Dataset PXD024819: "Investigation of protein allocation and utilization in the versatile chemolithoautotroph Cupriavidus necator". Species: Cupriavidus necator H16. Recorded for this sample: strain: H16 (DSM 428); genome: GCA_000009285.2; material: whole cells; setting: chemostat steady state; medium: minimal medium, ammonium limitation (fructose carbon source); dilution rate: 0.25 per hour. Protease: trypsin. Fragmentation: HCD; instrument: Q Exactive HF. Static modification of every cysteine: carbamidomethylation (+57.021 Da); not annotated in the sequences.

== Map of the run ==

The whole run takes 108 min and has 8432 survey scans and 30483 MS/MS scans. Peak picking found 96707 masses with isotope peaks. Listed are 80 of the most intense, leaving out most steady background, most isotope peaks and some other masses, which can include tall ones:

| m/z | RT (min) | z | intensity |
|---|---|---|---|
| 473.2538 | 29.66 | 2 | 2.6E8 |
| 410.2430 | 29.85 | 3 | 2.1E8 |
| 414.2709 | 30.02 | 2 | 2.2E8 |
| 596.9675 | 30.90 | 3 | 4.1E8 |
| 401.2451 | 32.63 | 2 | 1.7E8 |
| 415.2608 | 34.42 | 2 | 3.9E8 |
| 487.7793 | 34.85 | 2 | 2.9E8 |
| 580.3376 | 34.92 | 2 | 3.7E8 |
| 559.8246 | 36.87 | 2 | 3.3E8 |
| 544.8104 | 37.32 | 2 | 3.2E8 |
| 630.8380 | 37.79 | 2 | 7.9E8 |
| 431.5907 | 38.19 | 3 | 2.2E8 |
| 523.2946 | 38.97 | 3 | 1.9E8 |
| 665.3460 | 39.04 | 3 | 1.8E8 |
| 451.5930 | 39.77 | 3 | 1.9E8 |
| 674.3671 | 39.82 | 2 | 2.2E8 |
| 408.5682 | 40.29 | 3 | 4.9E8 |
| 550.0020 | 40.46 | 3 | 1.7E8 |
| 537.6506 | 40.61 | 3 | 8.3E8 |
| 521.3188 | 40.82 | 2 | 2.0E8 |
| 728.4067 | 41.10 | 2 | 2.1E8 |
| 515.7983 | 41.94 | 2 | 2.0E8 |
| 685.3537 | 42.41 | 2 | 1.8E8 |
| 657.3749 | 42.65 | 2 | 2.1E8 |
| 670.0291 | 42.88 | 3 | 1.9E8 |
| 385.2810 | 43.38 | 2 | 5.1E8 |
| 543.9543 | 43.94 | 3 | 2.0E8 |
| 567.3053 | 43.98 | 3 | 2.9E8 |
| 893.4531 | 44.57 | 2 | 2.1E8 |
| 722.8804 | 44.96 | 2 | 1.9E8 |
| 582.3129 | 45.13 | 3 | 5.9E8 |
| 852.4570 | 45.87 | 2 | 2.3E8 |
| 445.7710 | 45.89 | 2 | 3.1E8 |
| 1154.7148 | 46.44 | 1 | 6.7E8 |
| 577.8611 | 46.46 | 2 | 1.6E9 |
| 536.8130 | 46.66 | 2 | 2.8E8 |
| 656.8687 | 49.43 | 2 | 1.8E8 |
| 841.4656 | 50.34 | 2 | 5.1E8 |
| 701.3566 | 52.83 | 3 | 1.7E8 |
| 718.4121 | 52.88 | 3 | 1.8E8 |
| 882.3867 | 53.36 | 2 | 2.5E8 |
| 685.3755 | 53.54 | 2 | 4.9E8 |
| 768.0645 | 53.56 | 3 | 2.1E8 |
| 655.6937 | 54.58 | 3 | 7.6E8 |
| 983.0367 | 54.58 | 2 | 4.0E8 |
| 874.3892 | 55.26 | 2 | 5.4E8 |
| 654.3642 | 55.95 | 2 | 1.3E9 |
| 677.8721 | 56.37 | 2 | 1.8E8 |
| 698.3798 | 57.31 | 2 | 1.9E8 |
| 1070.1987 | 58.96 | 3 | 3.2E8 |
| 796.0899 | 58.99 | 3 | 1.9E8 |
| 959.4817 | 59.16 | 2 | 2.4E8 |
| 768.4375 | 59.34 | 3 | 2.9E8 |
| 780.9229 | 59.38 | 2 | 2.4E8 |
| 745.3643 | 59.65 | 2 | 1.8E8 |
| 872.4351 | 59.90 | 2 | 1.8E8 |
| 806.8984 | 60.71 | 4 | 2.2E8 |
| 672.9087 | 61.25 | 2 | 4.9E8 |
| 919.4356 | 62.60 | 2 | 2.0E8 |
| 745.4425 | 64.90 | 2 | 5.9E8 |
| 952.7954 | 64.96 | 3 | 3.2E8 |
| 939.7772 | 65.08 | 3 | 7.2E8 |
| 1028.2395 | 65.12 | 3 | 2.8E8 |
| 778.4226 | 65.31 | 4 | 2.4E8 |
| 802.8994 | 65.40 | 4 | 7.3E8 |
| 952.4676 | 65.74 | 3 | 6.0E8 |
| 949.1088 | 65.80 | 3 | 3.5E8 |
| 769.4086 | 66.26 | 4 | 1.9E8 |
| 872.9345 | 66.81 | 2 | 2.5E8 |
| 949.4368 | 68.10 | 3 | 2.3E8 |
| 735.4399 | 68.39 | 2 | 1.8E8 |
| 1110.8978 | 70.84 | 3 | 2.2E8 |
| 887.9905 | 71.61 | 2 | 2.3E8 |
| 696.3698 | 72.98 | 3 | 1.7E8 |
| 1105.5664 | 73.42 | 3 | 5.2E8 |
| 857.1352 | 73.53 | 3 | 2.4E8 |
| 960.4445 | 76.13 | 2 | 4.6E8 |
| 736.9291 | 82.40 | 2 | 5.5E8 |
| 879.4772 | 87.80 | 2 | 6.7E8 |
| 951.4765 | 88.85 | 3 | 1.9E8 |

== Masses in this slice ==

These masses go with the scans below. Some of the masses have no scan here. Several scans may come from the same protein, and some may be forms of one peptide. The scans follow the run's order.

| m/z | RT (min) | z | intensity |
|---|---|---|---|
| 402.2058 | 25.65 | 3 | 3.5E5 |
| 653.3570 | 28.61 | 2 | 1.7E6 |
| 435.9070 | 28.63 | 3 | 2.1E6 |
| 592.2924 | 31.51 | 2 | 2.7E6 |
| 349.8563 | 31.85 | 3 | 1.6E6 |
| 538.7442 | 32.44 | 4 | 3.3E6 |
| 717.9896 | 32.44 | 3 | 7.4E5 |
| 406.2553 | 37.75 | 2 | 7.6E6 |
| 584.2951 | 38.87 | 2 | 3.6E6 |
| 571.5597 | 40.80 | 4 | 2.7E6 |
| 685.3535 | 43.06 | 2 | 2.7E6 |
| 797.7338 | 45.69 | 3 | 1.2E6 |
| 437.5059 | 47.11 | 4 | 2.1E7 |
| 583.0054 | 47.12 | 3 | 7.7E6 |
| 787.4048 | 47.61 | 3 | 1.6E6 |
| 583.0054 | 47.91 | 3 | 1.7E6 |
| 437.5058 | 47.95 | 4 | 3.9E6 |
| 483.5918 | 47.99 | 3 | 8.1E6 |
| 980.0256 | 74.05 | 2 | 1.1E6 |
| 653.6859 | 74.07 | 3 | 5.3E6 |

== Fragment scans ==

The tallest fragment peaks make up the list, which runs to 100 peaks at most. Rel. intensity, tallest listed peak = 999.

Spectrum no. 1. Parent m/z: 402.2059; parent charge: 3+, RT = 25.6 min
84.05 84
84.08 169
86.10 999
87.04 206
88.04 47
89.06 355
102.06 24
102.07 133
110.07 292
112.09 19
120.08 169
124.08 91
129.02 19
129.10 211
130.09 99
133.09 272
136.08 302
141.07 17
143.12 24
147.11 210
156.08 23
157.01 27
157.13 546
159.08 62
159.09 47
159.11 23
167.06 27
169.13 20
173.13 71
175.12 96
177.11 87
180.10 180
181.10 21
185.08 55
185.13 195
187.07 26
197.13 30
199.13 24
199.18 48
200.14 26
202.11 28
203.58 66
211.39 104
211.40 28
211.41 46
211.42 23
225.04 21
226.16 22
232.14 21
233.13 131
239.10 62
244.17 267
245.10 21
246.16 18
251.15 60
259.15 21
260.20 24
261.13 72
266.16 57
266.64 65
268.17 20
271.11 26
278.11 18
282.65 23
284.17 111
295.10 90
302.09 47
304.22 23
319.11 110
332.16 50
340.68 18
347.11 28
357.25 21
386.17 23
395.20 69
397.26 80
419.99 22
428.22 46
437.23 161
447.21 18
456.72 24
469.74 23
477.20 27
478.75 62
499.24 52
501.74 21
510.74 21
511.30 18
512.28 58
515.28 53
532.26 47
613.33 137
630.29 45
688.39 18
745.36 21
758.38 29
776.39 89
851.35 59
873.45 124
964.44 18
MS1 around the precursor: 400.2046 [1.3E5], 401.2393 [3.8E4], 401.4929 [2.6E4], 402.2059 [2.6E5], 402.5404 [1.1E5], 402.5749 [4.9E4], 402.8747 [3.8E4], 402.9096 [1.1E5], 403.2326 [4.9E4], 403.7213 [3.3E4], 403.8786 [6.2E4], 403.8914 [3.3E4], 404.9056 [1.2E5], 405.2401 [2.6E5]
Interpretation: ALM[Oxidation]PYTDLHK
Confidence in the match: high, 99%
Source protein: Small ribosomal subunit protein bS18 (rpsR, Q0K9E7)
Matched peaks: {"Imm-K-NH3": 84.08, "Imm-L/I": 86.10, "Imm-D": 88.04, "Imm-H": 110.07, "y1-H2O": 129.10, "y1-NH3": 130.09, "Imm-Y": 136.08, "y1": 147.11, "a2": 157.13, "b2": 185.13, "y3²⁺": 199.13, "internal M[Oxidation]P": 245.10, "internal LH": 251.15, "internal LM[Oxidation]": 261.13, "y2-H2O": 266.16, "b3-CH4SO": 268.17, "y2": 284.17, "b3": 332.16, "y3": 397.26, "y7-H2O²⁺": 428.22, "y7²⁺": 437.23, "internal PYTD": 477.20, "y8-CH4SO²⁺": 478.75, "y8-H2O²⁺": 501.74, "y8²⁺": 510.74, "y4": 512.28, "y5": 613.33, "y6-H2O": 758.38, "y6": 776.39, "y7": 873.45}

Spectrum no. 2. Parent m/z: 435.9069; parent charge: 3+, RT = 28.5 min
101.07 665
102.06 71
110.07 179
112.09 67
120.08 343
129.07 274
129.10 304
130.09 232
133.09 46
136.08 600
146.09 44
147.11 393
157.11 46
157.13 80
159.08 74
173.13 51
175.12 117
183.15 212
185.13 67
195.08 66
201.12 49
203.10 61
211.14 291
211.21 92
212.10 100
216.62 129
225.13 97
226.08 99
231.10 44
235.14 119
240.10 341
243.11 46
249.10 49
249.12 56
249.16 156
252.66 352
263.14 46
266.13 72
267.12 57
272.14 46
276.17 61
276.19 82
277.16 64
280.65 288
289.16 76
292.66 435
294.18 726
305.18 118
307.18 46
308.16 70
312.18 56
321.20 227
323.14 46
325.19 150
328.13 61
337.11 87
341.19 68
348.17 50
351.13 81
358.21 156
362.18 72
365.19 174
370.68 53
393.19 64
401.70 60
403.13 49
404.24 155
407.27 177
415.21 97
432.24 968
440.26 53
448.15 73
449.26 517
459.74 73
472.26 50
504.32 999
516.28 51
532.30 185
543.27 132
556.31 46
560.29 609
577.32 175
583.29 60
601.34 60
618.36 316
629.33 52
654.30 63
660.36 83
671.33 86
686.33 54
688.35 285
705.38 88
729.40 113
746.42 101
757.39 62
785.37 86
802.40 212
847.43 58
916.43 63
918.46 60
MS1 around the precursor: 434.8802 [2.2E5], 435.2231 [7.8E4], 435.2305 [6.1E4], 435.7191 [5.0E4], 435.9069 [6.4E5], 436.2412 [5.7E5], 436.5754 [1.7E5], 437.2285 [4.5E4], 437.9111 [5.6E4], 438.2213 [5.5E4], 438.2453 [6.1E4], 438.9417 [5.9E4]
Interpretation: RFQQQNPLFK
Confidence in the match: high, 99%
Source protein: Small ribosomal subunit protein bS18 (rpsR, Q0K9E7)
Matched peaks: {"Imm-Q": 101.07, "Imm-R-NH3": 112.09, "Imm-F": 120.08, "y1-H2O": 129.10, "y1-NH3": 130.09, "y1": 147.11, "internal PL-CO": 183.15, "internal PL": 211.14, "internal NP": 212.10, "b3²⁺": 216.62, "internal QN": 243.11, "y4²⁺": 252.66, "b4-NH3²⁺": 272.14, "y2-H2O": 276.17, "a2": 276.19, "y2-NH3": 277.16, "b4²⁺": 280.65, "y2": 294.18, "internal NPL": 325.19, "internal PLF": 358.21, "b6-NH3²⁺": 393.19, "b6²⁺": 401.70, "a3": 404.24, "y3": 407.27, "b3-NH3": 415.21, "b3": 432.24, "internal NPLF": 472.26, "y4": 504.32, "a4": 532.30, "b4-NH3": 543.27, "b4": 560.29, "y5-NH3": 601.34, "y5": 618.36, "a5": 660.36, "b5-NH3": 671.33, "b5": 688.35, "y6-NH3": 729.40, "y6": 746.42, "b6-NH3": 785.37, "b6": 802.40}

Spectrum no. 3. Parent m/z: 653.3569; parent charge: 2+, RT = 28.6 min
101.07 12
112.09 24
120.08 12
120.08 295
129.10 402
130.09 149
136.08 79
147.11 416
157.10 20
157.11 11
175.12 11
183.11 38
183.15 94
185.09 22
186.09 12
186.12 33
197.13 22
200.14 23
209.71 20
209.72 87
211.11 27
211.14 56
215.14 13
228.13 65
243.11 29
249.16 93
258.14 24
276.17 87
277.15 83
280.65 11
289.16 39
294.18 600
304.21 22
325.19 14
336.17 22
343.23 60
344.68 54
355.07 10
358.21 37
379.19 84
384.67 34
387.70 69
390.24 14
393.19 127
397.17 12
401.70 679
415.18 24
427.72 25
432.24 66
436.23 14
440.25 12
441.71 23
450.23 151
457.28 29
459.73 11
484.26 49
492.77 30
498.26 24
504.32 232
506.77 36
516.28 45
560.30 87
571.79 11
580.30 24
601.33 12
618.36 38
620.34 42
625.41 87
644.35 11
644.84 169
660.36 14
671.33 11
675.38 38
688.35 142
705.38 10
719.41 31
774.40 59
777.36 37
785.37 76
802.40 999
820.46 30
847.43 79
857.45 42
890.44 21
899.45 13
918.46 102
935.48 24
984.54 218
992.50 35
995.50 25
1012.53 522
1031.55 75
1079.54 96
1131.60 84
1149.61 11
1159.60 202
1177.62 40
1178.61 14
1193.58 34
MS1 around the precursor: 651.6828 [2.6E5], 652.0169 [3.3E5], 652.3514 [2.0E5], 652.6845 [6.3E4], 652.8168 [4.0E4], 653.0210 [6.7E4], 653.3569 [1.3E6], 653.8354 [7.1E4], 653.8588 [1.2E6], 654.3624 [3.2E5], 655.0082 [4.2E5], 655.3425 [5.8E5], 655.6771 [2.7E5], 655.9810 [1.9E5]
Same neutral mass as scan 2, in a different charge state and at about the same time. Shared peaks include that scan's b4, b5, b6, b6²⁺, y1, y2, y4 and y5.
Interpretation: RFQQQNPLFK
Confidence in the match: high, 99%
Source protein: Small ribosomal subunit protein bS18 (rpsR, Q0K9E7)
Matched peaks: {"Imm-Q": 101.07, "Imm-R-NH3": 112.09, "Imm-F": 120.08, "y1-H2O": 129.10, "y1-NH3": 130.09, "y1": 147.11, "internal PL-CO": 183.15, "internal PL": 211.14, "internal QN": 243.11, "y2-H2O": 276.17, "y2-NH3": 277.15, "y2": 294.18, "internal NPL": 325.19, "b5-NH3²⁺": 336.17, "b5²⁺": 344.68, "internal PLF": 358.21, "y3-NH3": 390.24, "b6-NH3²⁺": 393.19, "b6²⁺": 401.70, "b3": 432.24, "b7-NH3²⁺": 441.71, "b7²⁺": 450.23, "b8-NH3²⁺": 498.26, "y4": 504.32, "b8²⁺": 506.77, "b4": 560.30, "b9-NH3²⁺": 571.79, "b9²⁺": 580.30, "y5-NH3": 601.33, "y5": 618.36, "precursor-H2O²⁺": 644.35, "precursor-NH3²⁺": 644.84, "a5": 660.36, "b5-NH3": 671.33, "b5": 688.35, "a6": 774.40, "b6-NH3": 785.37, "b6": 802.40, "y7-NH3": 857.45, "b7": 899.45, "a8": 984.54, "b8-NH3": 995.50, "b8": 1012.53, "a9": 1131.60, "y9": 1149.61, "b9": 1159.60}
Likely interfering peptide: INSGDTVYNPVK (2+), giving b2 228.13, y3 343.23, y4 457.28, y5 620.34, y6 719.41, y7 820.46, y8 935.48, y9 992.50, y10 1079.54, y11 1193.58

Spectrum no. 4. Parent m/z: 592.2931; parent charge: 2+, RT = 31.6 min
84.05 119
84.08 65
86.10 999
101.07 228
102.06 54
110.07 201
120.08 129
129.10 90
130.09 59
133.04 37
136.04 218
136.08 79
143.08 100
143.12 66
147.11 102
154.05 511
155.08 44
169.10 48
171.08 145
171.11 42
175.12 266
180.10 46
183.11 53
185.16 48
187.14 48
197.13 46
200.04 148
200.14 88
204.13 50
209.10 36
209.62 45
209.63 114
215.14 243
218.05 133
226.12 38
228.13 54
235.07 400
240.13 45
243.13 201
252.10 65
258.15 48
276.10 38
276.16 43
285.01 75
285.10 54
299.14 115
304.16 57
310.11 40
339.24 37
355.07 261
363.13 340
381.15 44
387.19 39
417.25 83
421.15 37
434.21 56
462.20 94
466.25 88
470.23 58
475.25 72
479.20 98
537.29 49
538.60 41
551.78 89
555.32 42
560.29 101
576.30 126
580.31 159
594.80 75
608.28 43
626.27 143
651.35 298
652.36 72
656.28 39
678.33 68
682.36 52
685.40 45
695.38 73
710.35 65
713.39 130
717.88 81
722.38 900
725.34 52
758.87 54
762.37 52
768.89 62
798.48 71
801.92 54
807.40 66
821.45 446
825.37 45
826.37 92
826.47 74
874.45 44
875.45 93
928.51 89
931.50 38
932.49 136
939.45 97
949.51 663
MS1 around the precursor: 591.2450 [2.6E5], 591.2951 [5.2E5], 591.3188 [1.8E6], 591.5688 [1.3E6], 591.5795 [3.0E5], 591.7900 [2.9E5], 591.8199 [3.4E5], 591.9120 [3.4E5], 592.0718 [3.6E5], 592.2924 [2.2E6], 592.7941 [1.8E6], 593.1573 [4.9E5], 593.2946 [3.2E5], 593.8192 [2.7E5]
Interpretation: SM[Oxidation]QVAAYLER
Confidence in the match: high, 99%
Source protein: Sulfurtransferase (pspE2, Q0K7R7)
Matched peaks: {"Imm-E-H2O": 84.05, "Imm-L/I": 86.10, "Imm-Q": 101.07, "Imm-E": 102.06, "Imm-Y": 136.08, "internal AA": 143.08, "internal VA-CO": 143.12, "b2-CH4SO": 171.08, "internal VA": 171.11, "y1": 175.12, "internal QV-CO": 200.14, "internal LE-CO": 215.14, "internal QV": 228.13, "b2": 235.07, "internal LE": 243.13, "internal M[Oxidation]Q": 276.10, "b3-CH4SO": 299.14, "y2": 304.16, "b3": 363.13, "y3": 417.25, "a4": 434.21, "b4": 462.20, "y8-H2O²⁺": 466.25, "precursor-CH4SO²⁺": 560.29, "y4": 580.31, "y5": 651.35, "y6": 722.38, "y7": 821.45, "y8-H2O": 931.50, "y8-NH3": 932.49, "y8": 949.51}

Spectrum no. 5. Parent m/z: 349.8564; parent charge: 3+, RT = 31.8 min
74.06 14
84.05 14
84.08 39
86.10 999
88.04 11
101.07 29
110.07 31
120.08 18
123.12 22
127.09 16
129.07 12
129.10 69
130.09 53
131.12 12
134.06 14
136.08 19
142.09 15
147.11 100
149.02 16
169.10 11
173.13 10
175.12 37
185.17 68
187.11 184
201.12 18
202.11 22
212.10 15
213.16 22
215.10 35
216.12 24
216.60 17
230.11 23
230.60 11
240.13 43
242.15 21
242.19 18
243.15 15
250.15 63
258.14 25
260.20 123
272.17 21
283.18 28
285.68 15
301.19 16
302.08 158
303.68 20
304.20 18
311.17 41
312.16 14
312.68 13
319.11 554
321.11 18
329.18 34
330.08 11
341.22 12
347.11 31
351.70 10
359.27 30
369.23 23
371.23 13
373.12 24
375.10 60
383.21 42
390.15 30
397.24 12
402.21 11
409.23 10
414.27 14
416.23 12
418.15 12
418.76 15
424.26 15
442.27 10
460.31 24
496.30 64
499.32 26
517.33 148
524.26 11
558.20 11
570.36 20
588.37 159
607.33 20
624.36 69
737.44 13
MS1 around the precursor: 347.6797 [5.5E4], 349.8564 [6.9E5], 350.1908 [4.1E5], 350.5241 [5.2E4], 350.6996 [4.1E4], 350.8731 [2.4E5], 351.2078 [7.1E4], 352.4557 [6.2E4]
Interpretation: no confident match

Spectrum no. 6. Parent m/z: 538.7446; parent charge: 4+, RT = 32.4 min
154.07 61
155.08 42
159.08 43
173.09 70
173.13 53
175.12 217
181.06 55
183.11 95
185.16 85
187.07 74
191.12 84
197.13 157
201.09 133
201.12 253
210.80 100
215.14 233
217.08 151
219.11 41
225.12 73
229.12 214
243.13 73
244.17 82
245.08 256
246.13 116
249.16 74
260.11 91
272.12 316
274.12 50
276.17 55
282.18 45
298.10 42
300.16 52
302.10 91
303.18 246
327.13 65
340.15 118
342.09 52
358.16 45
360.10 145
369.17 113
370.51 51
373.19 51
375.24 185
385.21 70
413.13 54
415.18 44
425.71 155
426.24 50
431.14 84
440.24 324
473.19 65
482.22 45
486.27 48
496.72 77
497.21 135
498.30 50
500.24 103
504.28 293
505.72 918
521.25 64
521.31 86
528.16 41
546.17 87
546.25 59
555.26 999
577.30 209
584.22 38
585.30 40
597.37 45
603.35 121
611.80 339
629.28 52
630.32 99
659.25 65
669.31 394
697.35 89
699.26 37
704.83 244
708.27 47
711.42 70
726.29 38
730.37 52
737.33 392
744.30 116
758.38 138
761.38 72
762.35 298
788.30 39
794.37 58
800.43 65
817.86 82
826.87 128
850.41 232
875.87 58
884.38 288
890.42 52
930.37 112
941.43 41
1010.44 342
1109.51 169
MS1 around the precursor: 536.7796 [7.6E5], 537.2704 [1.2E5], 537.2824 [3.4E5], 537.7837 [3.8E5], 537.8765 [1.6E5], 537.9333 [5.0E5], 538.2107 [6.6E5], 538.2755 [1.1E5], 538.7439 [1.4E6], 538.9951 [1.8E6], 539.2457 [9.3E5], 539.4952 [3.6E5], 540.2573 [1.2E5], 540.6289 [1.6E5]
Interpretation: AAELDEDADIVCICHHGAR
Confidence in the match: high, 99%
Source protein: Sulfurtransferase (pspE2, Q0K7R7)
Matched peaks: {"internal DA-CO": 159.08, "internal AE-CO": 173.09, "y1": 175.12, "internal DA": 187.07, "internal AE": 201.09, "internal LD-CO": 201.12, "internal EL-CO": 215.14, "internal DE-CO": 217.08, "internal EL-H2O": 225.12, "internal LD": 229.12, "internal EL": 243.13, "internal DE": 245.08, "internal CI-CO": 246.13, "internal VC": 260.11, "b3": 272.12, "internal CI": 274.12, "internal ADI": 300.16, "internal DAD": 302.10, "y3": 303.18, "internal ELD-H2O": 340.15, "internal DED-H2O": 342.09, "internal ELD": 358.16, "internal DED": 360.10, "y6²⁺": 369.17, "y9³⁺": 370.51, "internal IVC": 373.19, "b4": 385.21, "internal DADI": 415.18, "y7²⁺": 425.71, "internal DEDA": 431.14, "y4": 440.24, "internal LDED": 473.19, "b5-H2O": 482.22, "y8-NH3²⁺": 497.21, "b5": 500.24, "y8²⁺": 505.72, "y9²⁺": 555.26, "y5": 577.30, "y10²⁺": 611.80, "b6": 629.28, "y11²⁺": 669.31, "y12²⁺": 704.83, "b7-H2O": 726.29, "y6": 737.33, "b7": 744.30, "y13²⁺": 762.35, "y14-H2O²⁺": 817.86, "y14²⁺": 826.87, "y7": 850.41, "y15-NH3²⁺": 875.87, "y15²⁺": 884.38, "b9": 930.37, "y8": 1010.44, "y9": 1109.51}

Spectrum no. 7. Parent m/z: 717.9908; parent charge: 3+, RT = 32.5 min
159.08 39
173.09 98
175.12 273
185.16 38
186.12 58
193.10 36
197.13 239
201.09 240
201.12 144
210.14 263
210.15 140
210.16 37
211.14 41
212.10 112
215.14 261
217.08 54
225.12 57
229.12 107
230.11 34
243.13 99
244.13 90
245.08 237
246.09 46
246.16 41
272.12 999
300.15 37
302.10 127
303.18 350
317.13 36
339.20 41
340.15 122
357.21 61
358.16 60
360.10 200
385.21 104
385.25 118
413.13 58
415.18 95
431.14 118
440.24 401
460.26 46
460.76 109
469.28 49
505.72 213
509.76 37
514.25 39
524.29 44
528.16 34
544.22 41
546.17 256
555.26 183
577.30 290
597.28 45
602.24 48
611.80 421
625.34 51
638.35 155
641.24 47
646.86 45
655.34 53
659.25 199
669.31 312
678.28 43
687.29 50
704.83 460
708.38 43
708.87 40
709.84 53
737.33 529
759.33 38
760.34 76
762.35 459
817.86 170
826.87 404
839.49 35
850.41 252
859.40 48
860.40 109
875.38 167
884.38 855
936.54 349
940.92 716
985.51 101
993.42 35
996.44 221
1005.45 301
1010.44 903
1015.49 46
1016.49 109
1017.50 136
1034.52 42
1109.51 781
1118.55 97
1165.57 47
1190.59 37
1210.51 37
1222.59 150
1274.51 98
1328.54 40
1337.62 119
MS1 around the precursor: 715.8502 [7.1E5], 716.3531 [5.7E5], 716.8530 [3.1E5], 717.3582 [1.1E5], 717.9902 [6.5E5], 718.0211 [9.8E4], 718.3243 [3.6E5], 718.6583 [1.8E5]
Same neutral mass as scan 6, in a different charge state and at about the same time. The peaks in common include scan 6's y9, y9²⁺, y10²⁺, y11²⁺, y12²⁺, y13²⁺, y14²⁺ and y15²⁺.
Interpretation: AAELDEDADIVCICHHGAR
Confidence in the match: high, 99%
Source protein: Sulfurtransferase (pspE2, Q0K7R7)
Matched peaks: {"internal AE-CO": 173.09, "y1": 175.12, "internal AE": 201.09, "internal LD-CO": 201.12, "internal EL-CO": 215.14, "internal DE-CO": 217.08, "internal EL-H2O": 225.12, "internal LD": 229.12, "internal EL": 243.13, "a3": 244.13, "internal DE": 245.08, "y2": 246.16, "b3": 272.12, "internal ADI": 300.15, "internal DAD": 302.10, "y3": 303.18, "internal ELD-H2O": 340.15, "a4": 357.21, "internal ELD": 358.16, "internal DED": 360.10, "b4": 385.21, "internal DADI": 415.18, "internal DEDA": 431.14, "y4": 440.24, "y8²⁺": 505.72, "y9²⁺": 555.26, "y5": 577.30, "y10²⁺": 611.80, "y11²⁺": 669.31, "y12²⁺": 704.83, "y6": 737.33, "y13²⁺": 762.35, "y14-H2O²⁺": 817.86, "y14²⁺": 826.87, "y7": 850.41, "y15-H2O²⁺": 875.38, "y15²⁺": 884.38, "y16²⁺": 940.92, "y8-NH3": 993.42, "y17-H2O²⁺": 996.44, "y17²⁺": 1005.45, "y8": 1010.44, "y9": 1109.51, "y10": 1222.59, "y11": 1337.62}

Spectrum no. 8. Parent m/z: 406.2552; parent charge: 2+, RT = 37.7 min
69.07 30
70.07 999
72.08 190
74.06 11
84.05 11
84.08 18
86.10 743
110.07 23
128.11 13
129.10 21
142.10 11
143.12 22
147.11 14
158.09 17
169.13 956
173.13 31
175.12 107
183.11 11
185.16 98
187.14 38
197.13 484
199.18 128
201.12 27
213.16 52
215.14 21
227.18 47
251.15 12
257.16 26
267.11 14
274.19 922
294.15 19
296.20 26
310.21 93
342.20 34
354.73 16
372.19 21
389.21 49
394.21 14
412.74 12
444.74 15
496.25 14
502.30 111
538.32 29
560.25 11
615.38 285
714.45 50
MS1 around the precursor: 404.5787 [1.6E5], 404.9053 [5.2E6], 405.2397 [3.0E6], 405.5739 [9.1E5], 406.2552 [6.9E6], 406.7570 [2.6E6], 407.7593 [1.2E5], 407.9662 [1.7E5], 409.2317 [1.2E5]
Interpretation: PVLLDVR
Confidence in the match: high, 99%
Source protein: Sulfurtransferase (pspE2, Q0K7R7)
Matched peaks: {"Imm-P": 70.07, "Imm-V": 72.08, "Imm-L/I": 86.10, "y1-NH3": 158.09, "a2": 169.13, "y1": 175.12, "internal VL-CO": 185.16, "b2": 197.13, "internal LL-CO": 199.18, "internal VL": 213.16, "internal LL": 227.18, "y2-NH3": 257.16, "y2": 274.19, "b3": 310.21, "internal LLD": 342.20, "y3-NH3": 372.19, "y3": 389.21, "y4": 502.30, "b5": 538.32, "y5": 615.38, "y6": 714.45}

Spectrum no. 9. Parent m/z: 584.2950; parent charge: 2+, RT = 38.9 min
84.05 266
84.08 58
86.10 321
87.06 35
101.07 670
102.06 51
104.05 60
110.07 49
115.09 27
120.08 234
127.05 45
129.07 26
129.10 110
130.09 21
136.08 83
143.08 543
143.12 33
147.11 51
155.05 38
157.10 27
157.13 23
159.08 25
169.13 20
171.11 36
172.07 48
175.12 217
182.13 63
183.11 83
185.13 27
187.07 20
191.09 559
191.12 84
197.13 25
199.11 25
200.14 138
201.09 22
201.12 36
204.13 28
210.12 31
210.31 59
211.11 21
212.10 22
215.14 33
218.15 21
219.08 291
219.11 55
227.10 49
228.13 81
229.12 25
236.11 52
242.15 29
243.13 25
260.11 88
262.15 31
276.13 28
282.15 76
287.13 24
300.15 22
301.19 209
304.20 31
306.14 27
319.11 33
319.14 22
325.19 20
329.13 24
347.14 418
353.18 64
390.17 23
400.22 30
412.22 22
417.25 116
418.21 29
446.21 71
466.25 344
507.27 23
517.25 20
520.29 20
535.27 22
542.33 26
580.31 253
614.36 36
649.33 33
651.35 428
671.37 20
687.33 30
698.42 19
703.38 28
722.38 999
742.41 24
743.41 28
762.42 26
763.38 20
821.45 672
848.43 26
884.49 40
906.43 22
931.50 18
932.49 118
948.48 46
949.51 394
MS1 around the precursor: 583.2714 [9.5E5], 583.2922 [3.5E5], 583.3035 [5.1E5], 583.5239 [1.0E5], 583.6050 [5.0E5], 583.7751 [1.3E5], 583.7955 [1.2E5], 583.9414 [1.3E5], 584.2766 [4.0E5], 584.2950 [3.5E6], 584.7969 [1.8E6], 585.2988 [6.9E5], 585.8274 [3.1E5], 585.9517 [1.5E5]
Against scan 4, this peptide measures about 16.00 Da lighter. Shared peaks include scan 4's y1, y3, y4, y5, y6, y7 and y8. Moved by the same mass: that scan's b2 to 219.08, b3 to 347.14, b4 to 446.21.
Interpretation: SMQVAAYLER
Confidence in the match: high, 99%
Source protein: Sulfurtransferase (pspE2, Q0K7R7)
Matched peaks: {"Imm-E-H2O": 84.05, "Imm-L/I": 86.10, "Imm-Q": 101.07, "Imm-E": 102.06, "Imm-M": 104.05, "internal AA-CO": 115.09, "Imm-Y": 136.08, "internal AA": 143.08, "internal VA-CO": 143.12, "internal VA": 171.11, "y1": 175.12, "a2": 191.09, "internal QV-CO": 200.14, "internal LE-CO": 215.14, "b2": 219.08, "internal QV": 228.13, "internal VAA": 242.15, "internal LE": 243.13, "internal MQ": 260.11, "y2-NH3": 287.13, "internal AAY": 306.14, "a3": 319.14, "b3-H2O": 329.13, "b3": 347.14, "y6-NH3²⁺": 353.18, "y3-NH3": 400.22, "y3": 417.25, "a4": 418.21, "b4": 446.21, "y8-H2O²⁺": 466.25, "b5": 517.25, "y4": 580.31, "y5": 651.35, "y6": 722.38, "y7": 821.45, "y8-H2O": 931.50, "y8-NH3": 932.49, "y8": 949.51}

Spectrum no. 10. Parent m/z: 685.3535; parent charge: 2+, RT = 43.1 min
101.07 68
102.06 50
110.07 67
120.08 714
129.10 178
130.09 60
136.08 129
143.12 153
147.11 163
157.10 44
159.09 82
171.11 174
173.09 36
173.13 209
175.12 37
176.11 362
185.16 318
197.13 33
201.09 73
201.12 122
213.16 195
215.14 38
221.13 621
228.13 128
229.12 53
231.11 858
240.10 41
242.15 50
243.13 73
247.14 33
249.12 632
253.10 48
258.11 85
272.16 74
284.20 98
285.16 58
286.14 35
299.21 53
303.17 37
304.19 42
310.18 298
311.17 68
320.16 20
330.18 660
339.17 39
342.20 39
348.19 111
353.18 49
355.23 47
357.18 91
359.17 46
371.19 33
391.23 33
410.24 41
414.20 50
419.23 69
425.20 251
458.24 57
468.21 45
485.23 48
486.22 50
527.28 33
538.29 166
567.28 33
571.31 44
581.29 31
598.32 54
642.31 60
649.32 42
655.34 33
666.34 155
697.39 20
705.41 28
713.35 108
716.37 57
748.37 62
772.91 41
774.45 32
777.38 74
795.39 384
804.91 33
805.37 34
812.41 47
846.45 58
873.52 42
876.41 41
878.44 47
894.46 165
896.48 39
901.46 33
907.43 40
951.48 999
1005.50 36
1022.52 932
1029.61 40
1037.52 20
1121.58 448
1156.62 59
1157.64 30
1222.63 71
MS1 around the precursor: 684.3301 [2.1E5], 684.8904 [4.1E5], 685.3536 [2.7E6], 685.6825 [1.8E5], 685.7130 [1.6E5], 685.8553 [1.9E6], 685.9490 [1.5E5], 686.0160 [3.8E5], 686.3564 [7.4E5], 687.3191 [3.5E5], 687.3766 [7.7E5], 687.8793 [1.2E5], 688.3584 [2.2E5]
Interpretation: FTVAGVEQIDYK
Confidence in the match: high, 99%
Source protein: Small ribosomal subunit protein bS18 (rpsR, Q0K9E7)
Matched peaks: {"Imm-Q": 101.07, "Imm-E": 102.06, "Imm-F": 120.08, "y1-H2O": 129.10, "y1-NH3": 130.09, "Imm-Y": 136.08, "internal VA-CO": 143.12, "y1": 147.11, "internal GV": 157.10, "internal VA": 171.11, "internal TV-CO": 173.13, "internal TV": 201.12, "a2": 221.13, "internal VAG": 228.13, "internal VE": 229.12, "b2-H2O": 231.11, "internal EQ-H2O": 240.10, "internal QI": 242.15, "b2": 249.12, "internal EQ": 258.11, "internal TVA": 272.16, "internal GVE": 286.14, "y2": 310.18, "b3-H2O": 330.18, "internal VEQ-H2O": 339.17, "b3": 348.19, "internal EQI-H2O": 353.18, "internal VEQ": 357.18, "internal EQI": 371.19, "a4": 391.23, "internal GVEQ": 414.20, "b4": 419.23, "y3": 425.20, "b5-H2O": 458.24, "internal EQID": 486.22, "y4": 538.29, "y5-NH3": 649.32, "y5": 666.34, "y6-H2O": 777.38, "y6": 795.39, "y7": 894.46, "y8": 951.48, "y9-NH3": 1005.50, "y9": 1022.52, "y10": 1121.58, "y11": 1222.63}

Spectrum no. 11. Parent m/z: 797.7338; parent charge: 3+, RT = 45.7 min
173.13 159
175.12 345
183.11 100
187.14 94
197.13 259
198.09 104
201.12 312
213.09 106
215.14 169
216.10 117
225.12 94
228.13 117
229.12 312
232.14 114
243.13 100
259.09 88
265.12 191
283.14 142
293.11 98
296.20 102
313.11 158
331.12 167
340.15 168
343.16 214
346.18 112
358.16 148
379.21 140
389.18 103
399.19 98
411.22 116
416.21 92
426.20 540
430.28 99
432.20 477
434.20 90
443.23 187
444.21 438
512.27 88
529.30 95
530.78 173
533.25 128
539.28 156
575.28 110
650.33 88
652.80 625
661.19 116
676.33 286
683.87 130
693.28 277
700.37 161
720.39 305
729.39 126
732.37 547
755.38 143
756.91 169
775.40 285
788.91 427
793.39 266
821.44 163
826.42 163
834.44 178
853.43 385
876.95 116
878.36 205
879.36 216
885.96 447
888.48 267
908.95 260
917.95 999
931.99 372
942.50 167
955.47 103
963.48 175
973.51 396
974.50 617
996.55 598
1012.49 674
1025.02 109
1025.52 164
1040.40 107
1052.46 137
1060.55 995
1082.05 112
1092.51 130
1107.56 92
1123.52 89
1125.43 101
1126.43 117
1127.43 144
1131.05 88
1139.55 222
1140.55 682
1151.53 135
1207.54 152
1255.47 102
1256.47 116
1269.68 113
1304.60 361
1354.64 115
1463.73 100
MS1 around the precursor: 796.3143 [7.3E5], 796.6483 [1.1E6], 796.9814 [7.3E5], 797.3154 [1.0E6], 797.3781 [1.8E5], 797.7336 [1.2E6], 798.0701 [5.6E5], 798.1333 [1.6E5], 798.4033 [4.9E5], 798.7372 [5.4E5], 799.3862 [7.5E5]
Interpretation: IDNTIEELGW[Dioxidation]KPGISM[Oxidation]EAALR
Confidence in the match: fairly high, 90%
Source protein: a variant or close relative of Bifunctional UDP-4-keto-pentose/UDP-xylose synthase (H16_A1425, Q0KBR1)
Matched peaks: {"y1": 175.12, "a2": 201.12, "b2": 229.12, "internal DNT-H2O": 313.11, "internal DNT": 331.12, "b3": 343.16, "internal LGW[Dioxidation]": 389.18, "a4": 416.21, "b4-H2O": 426.20, "y4": 430.28, "b4": 444.21, "y10²⁺": 530.78, "b5-H2O": 539.28, "y13-CH4SO²⁺": 700.37, "y7-CH4SO": 729.39, "y13²⁺": 732.37, "y14-CH4SO²⁺": 756.91, "y14²⁺": 788.91, "y7": 793.39, "y15-CH4SO²⁺": 821.44, "y15²⁺": 853.43, "y16-CH4SO²⁺": 885.96, "y16-H2O²⁺": 908.95, "y16²⁺": 917.95, "y17-CH4SO²⁺": 942.50, "y17²⁺": 974.50, "y10-CH4SO": 996.55, "y18²⁺": 1025.02, "y18²⁺ iso1": 1025.52, "y10": 1060.55, "y19²⁺": 1082.05, "y20-CH4SO²⁺": 1107.56, "y20-NH3²⁺": 1131.05, "y20²⁺": 1139.55, "y13": 1463.73}

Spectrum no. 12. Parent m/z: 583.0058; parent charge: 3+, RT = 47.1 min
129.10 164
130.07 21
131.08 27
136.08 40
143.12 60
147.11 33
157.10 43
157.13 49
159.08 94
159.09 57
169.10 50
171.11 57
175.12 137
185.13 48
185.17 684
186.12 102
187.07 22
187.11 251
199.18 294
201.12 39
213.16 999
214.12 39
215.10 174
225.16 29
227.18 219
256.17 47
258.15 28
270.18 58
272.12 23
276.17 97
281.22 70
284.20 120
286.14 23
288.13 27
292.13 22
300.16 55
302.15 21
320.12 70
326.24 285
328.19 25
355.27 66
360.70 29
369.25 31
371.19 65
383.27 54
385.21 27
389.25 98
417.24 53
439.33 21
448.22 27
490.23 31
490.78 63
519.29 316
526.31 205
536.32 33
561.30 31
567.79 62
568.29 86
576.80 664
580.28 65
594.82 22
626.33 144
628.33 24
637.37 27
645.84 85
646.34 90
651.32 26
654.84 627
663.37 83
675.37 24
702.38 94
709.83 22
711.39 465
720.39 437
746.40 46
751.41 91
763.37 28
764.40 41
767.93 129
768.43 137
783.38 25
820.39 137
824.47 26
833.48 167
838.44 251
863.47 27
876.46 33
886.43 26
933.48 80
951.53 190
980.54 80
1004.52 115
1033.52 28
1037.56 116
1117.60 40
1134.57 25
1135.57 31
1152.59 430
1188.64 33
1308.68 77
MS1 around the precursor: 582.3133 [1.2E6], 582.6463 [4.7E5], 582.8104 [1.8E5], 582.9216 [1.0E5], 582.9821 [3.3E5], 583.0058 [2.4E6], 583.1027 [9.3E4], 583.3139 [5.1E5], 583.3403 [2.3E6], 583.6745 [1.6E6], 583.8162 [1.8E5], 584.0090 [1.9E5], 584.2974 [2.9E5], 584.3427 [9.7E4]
Interpretation: VLILGVN[Deamidated]GFIGHHLTR
Confidence in the match: high, 99%
Source protein: Bifunctional UDP-4-keto-pentose/UDP-xylose synthase (H16_A1425, Q0KBR1)
Matched peaks: {"internal GV-CO": 129.10, "internal LG-CO": 143.12, "internal GV": 157.10, "internal LG": 171.11, "y1": 175.12, "a2": 185.17, "y3-H2O²⁺": 186.12, "internal VN[Deamidated]-CO": 187.11, "internal LI-CO": 199.18, "b2": 213.16, "internal VN[Deamidated]": 215.10, "internal LI": 227.18, "internal LGV": 270.18, "internal GVN[Deamidated]": 272.12, "y2": 276.17, "internal ILG": 284.20, "internal N[Deamidated]GF": 320.12, "b3": 326.24, "y6²⁺": 360.70, "internal ILGV": 383.27, "internal LGVN[Deamidated]": 385.21, "y3": 389.25, "y7²⁺": 417.24, "b4": 439.33, "y8²⁺": 490.78, "y9²⁺": 519.29, "y4": 526.31, "y10-H2O²⁺": 567.79, "y10-NH3²⁺": 568.29, "y10²⁺": 576.80, "y11²⁺": 626.33, "y12-H2O²⁺": 645.84, "y5-NH3": 646.34, "y12²⁺": 654.84, "y5": 663.37, "y6-H2O": 702.38, "y13²⁺": 711.39, "y6": 720.39, "y14²⁺": 767.93, "y14²⁺ iso1": 768.43, "y15²⁺": 824.47, "y7": 833.48, "y8": 980.54, "y9": 1037.56, "y10-H2O": 1134.57, "y10-NH3": 1135.57, "y10": 1152.59, "y12": 1308.68}

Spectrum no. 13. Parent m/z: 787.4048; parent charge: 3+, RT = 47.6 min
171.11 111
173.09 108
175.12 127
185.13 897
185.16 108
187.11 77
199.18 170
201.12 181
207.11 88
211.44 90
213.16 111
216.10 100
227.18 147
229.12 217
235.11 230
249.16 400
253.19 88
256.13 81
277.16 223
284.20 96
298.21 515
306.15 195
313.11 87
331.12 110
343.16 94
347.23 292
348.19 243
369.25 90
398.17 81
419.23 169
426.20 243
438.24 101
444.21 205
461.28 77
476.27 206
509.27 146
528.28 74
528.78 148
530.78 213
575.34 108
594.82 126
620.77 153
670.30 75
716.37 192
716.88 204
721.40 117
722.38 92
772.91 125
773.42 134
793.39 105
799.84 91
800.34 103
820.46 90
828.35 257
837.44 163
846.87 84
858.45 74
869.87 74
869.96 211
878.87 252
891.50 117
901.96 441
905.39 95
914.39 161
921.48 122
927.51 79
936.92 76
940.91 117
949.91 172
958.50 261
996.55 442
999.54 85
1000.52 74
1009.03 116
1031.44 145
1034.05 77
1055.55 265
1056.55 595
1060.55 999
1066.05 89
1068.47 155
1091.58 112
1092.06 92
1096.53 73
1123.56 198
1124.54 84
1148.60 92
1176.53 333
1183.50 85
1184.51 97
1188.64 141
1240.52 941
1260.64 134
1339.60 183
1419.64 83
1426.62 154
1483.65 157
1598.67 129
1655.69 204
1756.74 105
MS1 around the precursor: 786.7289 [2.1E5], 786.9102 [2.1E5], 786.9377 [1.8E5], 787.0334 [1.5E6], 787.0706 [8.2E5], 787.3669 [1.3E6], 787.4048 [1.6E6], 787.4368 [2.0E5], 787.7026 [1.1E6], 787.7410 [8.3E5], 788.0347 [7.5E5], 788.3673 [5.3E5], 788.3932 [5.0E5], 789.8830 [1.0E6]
Interpretation: IDNTIEELGWKPGISM[Oxidation]EAALR as its M+1 isotope
Confidence in the match: high, 99%
Source protein: a variant or close relative of Bifunctional UDP-4-keto-pentose/UDP-xylose synthase (H16_A1425, Q0KBR1)
Matched peaks: {"y1": 175.12, "a2": 201.12, "b2": 229.12, "internal DNT-H2O": 313.11, "internal DNT": 331.12, "b3": 343.16, "b4-H2O": 426.20, "b4": 444.21, "y10²⁺": 530.78, "y11²⁺": 594.82, "y13²⁺": 716.37, "y13²⁺ iso1": 716.88, "y14²⁺": 772.91, "y14²⁺ iso1": 773.42, "y7": 793.39, "y15²⁺": 837.44, "y16-CH4SO²⁺": 869.96, "y16²⁺": 901.96, "y17²⁺": 958.50, "y10-CH4SO": 996.55, "y18²⁺": 1009.03, "y19-CH4SO²⁺": 1034.05, "y10": 1060.55, "y19²⁺": 1066.05, "y20²⁺": 1123.56, "y11": 1188.64}

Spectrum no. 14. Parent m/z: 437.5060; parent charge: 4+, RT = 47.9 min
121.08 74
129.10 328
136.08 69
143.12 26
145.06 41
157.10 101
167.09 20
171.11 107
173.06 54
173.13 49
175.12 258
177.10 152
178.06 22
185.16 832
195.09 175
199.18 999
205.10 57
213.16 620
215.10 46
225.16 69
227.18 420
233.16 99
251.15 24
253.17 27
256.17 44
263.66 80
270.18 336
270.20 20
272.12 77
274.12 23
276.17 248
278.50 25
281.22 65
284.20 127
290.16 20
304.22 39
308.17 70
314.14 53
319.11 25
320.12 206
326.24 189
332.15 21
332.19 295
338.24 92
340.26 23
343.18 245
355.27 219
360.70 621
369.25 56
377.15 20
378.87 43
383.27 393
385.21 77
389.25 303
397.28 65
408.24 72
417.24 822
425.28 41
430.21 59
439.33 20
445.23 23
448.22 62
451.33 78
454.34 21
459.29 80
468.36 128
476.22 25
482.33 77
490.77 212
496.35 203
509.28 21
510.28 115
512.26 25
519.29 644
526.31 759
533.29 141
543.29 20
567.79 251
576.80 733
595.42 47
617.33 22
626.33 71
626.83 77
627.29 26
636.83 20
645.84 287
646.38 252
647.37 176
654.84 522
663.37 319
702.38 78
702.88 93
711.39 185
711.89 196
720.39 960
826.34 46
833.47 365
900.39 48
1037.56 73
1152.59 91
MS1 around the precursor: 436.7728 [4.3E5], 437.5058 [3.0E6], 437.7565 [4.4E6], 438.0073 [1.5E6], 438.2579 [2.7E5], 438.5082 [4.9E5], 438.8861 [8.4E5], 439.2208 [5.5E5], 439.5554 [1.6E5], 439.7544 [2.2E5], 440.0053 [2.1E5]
Same neutral mass as scan 12, at another charge. Recurring here: scan 12's y8²⁺, y9, y9²⁺, y10, y10²⁺, y11²⁺, y12²⁺ and y13²⁺.
Interpretation: VLILGVN[Deamidated]GFIGHHLTR
Confidence in the match: high, 99%
Source protein: Bifunctional UDP-4-keto-pentose/UDP-xylose synthase (H16_A1425, Q0KBR1)
Matched peaks: {"internal GV-CO": 129.10, "internal LG-CO": 143.12, "internal N[Deamidated]G-CO": 145.06, "internal GV": 157.10, "internal GH-CO": 167.09, "internal LG": 171.11, "internal N[Deamidated]G": 173.06, "y1": 175.12, "internal GF-CO": 177.10, "a2": 185.16, "internal GH": 195.09, "internal LI-CO": 199.18, "internal GF": 205.10, "b2": 213.16, "internal VN[Deamidated]": 215.10, "internal LI": 227.18, "internal HL": 251.15, "y4²⁺": 263.66, "internal LGV": 270.18, "internal GVN[Deamidated]": 272.12, "y2": 276.17, "y7³⁺": 278.50, "internal ILG": 284.20, "internal IGH": 308.17, "internal N[Deamidated]GF": 320.12, "b3": 326.24, "internal GHH": 332.15, "y5²⁺": 332.19, "internal LIL": 340.26, "y6²⁺": 360.70, "internal ILGV": 383.27, "internal LGVN[Deamidated]": 385.21, "y3": 389.25, "internal LILG": 397.28, "y7-H2O²⁺": 408.24, "y7²⁺": 417.24, "b4": 439.33, "internal IGHH": 445.23, "a5": 468.36, "y8²⁺": 490.77, "b5": 496.35, "y4-NH3": 509.28, "y9-H2O²⁺": 510.28, "y9²⁺": 519.29, "y4": 526.31, "y10-H2O²⁺": 567.79, "y10²⁺": 576.80, "b6": 595.42, "y11-H2O²⁺": 617.33, "y11²⁺": 626.33, "y11²⁺ iso1": 626.83, "y12-H2O²⁺": 645.84, "y12²⁺": 654.84, "y5": 663.37, "y6-H2O": 702.38, "y13²⁺": 711.39, "y13²⁺ iso1": 711.89, "y6": 720.39, "y7": 833.47, "y9": 1037.56, "y10": 1152.59}

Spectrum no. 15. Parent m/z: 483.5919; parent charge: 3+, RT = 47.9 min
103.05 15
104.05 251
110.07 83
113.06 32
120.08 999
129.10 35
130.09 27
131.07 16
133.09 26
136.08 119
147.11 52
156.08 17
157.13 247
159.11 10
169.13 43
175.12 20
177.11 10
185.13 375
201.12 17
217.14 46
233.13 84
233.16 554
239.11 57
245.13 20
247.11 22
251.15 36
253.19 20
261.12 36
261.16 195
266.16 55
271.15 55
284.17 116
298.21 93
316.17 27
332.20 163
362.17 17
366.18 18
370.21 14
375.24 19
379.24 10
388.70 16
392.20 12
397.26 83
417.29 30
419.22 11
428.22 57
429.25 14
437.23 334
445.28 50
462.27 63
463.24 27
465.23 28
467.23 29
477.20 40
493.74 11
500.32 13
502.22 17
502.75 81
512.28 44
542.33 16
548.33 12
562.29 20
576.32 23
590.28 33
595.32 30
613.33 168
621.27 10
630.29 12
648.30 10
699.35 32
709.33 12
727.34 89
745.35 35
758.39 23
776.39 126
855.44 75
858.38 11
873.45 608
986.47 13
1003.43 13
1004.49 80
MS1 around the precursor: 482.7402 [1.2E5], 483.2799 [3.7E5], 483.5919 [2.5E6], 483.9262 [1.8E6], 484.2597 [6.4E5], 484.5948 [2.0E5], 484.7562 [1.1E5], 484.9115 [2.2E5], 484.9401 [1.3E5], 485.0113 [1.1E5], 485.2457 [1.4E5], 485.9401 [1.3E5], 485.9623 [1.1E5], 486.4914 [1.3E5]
Against scan 1, the neutral mass is about 244.16 Da heavier. Recurring here: scan 1's y1, y2, y3, y4, y5, y6, y7 and y7²⁺. Moved by the same mass: scan 1's b3 to 576.32 (b5 here).
Interpretation: FLALMPYTDLHK
Confidence in the match: high, 99%
Source protein: Small ribosomal subunit protein bS18 (rpsR, Q0K9E7)
Matched peaks: {"Imm-M": 104.05, "Imm-H": 110.07, "Imm-F": 120.08, "y1-H2O": 129.10, "y1-NH3": 130.09, "Imm-Y": 136.08, "y1": 147.11, "internal LA-CO": 157.13, "internal LA": 185.13, "internal LM-CO": 217.14, "internal PY-CO": 233.13, "a2": 233.16, "internal LM": 245.13, "internal LH": 251.15, "internal PY": 261.12, "b2": 261.16, "y2-H2O": 266.16, "y2": 284.17, "internal LAL": 298.21, "internal ALM": 316.17, "b3": 332.20, "internal PYT": 362.17, "internal DLH": 366.18, "y3-H2O": 379.24, "y6²⁺": 388.70, "y3": 397.26, "a4": 417.29, "y7-H2O²⁺": 428.22, "internal LALM": 429.25, "y7²⁺": 437.23, "b4": 445.28, "internal TDLH": 467.23, "internal PYTD": 477.20, "y8-H2O²⁺": 493.74, "y8²⁺": 502.75, "y4": 512.28, "a5": 548.33, "b5": 576.32, "internal PYTDL": 590.28, "y5-H2O": 595.32, "y5": 613.33, "internal PYTDLH": 727.34, "y6-H2O": 758.39, "y6": 776.39, "y7-H2O": 855.44, "y7": 873.45, "y8-H2O": 986.47, "y8": 1004.49}

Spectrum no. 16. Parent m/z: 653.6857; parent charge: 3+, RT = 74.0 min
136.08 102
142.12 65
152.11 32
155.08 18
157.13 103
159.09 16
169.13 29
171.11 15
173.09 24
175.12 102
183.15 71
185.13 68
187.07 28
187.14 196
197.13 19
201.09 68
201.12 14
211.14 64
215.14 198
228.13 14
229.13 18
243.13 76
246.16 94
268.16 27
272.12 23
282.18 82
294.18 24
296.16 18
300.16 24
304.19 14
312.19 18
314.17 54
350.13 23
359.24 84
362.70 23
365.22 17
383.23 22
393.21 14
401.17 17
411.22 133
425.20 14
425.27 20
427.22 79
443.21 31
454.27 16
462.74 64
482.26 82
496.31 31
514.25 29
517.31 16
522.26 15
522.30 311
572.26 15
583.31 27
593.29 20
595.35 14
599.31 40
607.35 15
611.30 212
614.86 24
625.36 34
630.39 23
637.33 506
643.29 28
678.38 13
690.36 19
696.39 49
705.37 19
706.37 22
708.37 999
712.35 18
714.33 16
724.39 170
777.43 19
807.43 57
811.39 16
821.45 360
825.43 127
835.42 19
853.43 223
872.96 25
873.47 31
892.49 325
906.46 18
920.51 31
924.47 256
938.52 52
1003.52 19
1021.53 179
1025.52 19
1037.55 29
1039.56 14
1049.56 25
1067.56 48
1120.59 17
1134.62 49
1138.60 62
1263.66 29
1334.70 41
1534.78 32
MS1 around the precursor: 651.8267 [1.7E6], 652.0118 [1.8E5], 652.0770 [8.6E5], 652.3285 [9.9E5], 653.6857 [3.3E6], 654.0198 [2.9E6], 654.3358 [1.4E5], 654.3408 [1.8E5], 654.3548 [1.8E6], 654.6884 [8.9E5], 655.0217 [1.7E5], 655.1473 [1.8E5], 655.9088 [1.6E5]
Interpretation: LTPLAEAELEAIADYIAR
Confidence in the match: high, 99%
Source protein: Type II toxin-antitoxin system RelE/ParE family toxin (PHG172, Q7WXG2)
Matched peaks: {"Imm-Y": 136.08, "internal LA-CO": 157.13, "internal AE-CO": 173.09, "y1": 175.12, "internal PL-CO": 183.15, "internal LA": 185.13, "internal AD": 187.07, "a2": 187.14, "b2-H2O": 197.13, "internal AE": 201.09, "internal PL": 211.14, "b2": 215.14, "y2-NH3": 229.13, "internal EL": 243.13, "y2": 246.16, "internal AEA": 272.12, "internal PLA": 282.18, "b3-H2O": 294.18, "internal LAE-H2O": 296.16, "internal IAD": 300.16, "b3": 312.19, "internal LAE": 314.17, "internal ADY": 350.13, "y3": 359.24, "internal TPLA": 383.23, "internal AEAE": 401.17, "internal PLAE": 411.22, "b4": 425.27, "internal EAEL": 443.21, "internal PLAEA": 482.26, "b5": 496.31, "y4": 522.30, "b6-H2O": 607.35, "internal PLAEAE": 611.30, "b6": 625.36, "y5": 637.33, "b7-H2O": 678.38, "y6-H2O": 690.36, "b7": 696.39, "y6": 708.37, "b8-H2O": 807.43, "y7": 821.45, "b8": 825.43, "y16²⁺": 872.96, "y16²⁺ iso1": 873.47, "y8": 892.49, "b9-H2O": 920.51, "b9": 938.52, "y9-H2O": 1003.52, "y9": 1021.53, "b10-H2O": 1049.56, "b10": 1067.56, "b11-H2O": 1120.59, "y10": 1134.62, "b11": 1138.60, "y11": 1263.66, "y12": 1334.70, "y14": 1534.78}

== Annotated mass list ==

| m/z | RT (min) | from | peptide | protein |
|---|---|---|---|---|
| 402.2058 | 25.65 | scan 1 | ALM[Oxidation]PYTDLHK | rpsR |
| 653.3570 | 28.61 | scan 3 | RFQQQNPLFK | rpsR |
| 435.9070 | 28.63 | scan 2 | RFQQQNPLFK | rpsR |
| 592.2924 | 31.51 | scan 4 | SM[Oxidation]QVAAYLER | pspE2 |
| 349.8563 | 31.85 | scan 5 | not assigned | - |
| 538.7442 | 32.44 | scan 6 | AAELDEDADIVCICHHGAR | pspE2 |
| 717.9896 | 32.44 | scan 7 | AAELDEDADIVCICHHGAR | pspE2 |
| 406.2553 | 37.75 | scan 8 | PVLLDVR | pspE2 |
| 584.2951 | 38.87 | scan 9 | SMQVAAYLER | pspE2 |
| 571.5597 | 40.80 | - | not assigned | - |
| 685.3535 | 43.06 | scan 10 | FTVAGVEQIDYK | rpsR |
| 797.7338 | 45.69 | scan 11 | IDNTIEELGW[Dioxidation]KPGISM[Oxidation]EAALR | a variant or close relative of Bifunctional UDP-4-keto-pentose/UDP-xylose synthase (Q0KBR1) |
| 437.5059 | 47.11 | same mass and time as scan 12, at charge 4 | VLILGVN[Deamidated]GFIGHHLTR | Bifunctional UDP-4-keto-pentose/UDP-xylose synthase (Q0KBR1) |
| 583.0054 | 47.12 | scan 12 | VLILGVN[Deamidated]GFIGHHLTR | Bifunctional UDP-4-keto-pentose/UDP-xylose synthase (Q0KBR1) |
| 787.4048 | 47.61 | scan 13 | IDNTIEELGWKPGISM[Oxidation]EAALR as its M+1 isotope | a variant or close relative of Bifunctional UDP-4-keto-pentose/UDP-xylose synthase (Q0KBR1) |
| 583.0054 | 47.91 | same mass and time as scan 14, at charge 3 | VLILGVN[Deamidated]GFIGHHLTR | Bifunctional UDP-4-keto-pentose/UDP-xylose synthase (Q0KBR1) |
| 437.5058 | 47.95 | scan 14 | VLILGVN[Deamidated]GFIGHHLTR | Bifunctional UDP-4-keto-pentose/UDP-xylose synthase (Q0KBR1) |
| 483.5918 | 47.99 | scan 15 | FLALMPYTDLHK | rpsR |
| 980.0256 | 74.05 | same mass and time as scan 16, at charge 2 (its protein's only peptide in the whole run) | LTPLAEAELEAIADYIAR | PHG172 (rests on one peptide) |
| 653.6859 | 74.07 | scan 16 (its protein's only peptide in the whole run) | LTPLAEAELEAIADYIAR | PHG172 (rests on one peptide) |

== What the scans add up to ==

- Scans 1, 2, 3, 10 and 15: 4 peptides of Small ribosomal subunit protein bS18 (rpsR, Q0K9E7). These scans cover residues 13-22, 29-40 and 80-91 of its 92 residues.
- Scans 4, 6, 7, 8 and 9: 3 peptides of Sulfurtransferase (pspE2, Q0K7R7). These scans cover residues 21-27 and 52-80 of its 107 residues.
- Scans 11, 12, 13 and 14: 2 peptides of Bifunctional UDP-4-keto-pentose/UDP-xylose synthase (H16_A1425, Q0KBR1) or of its close relatives.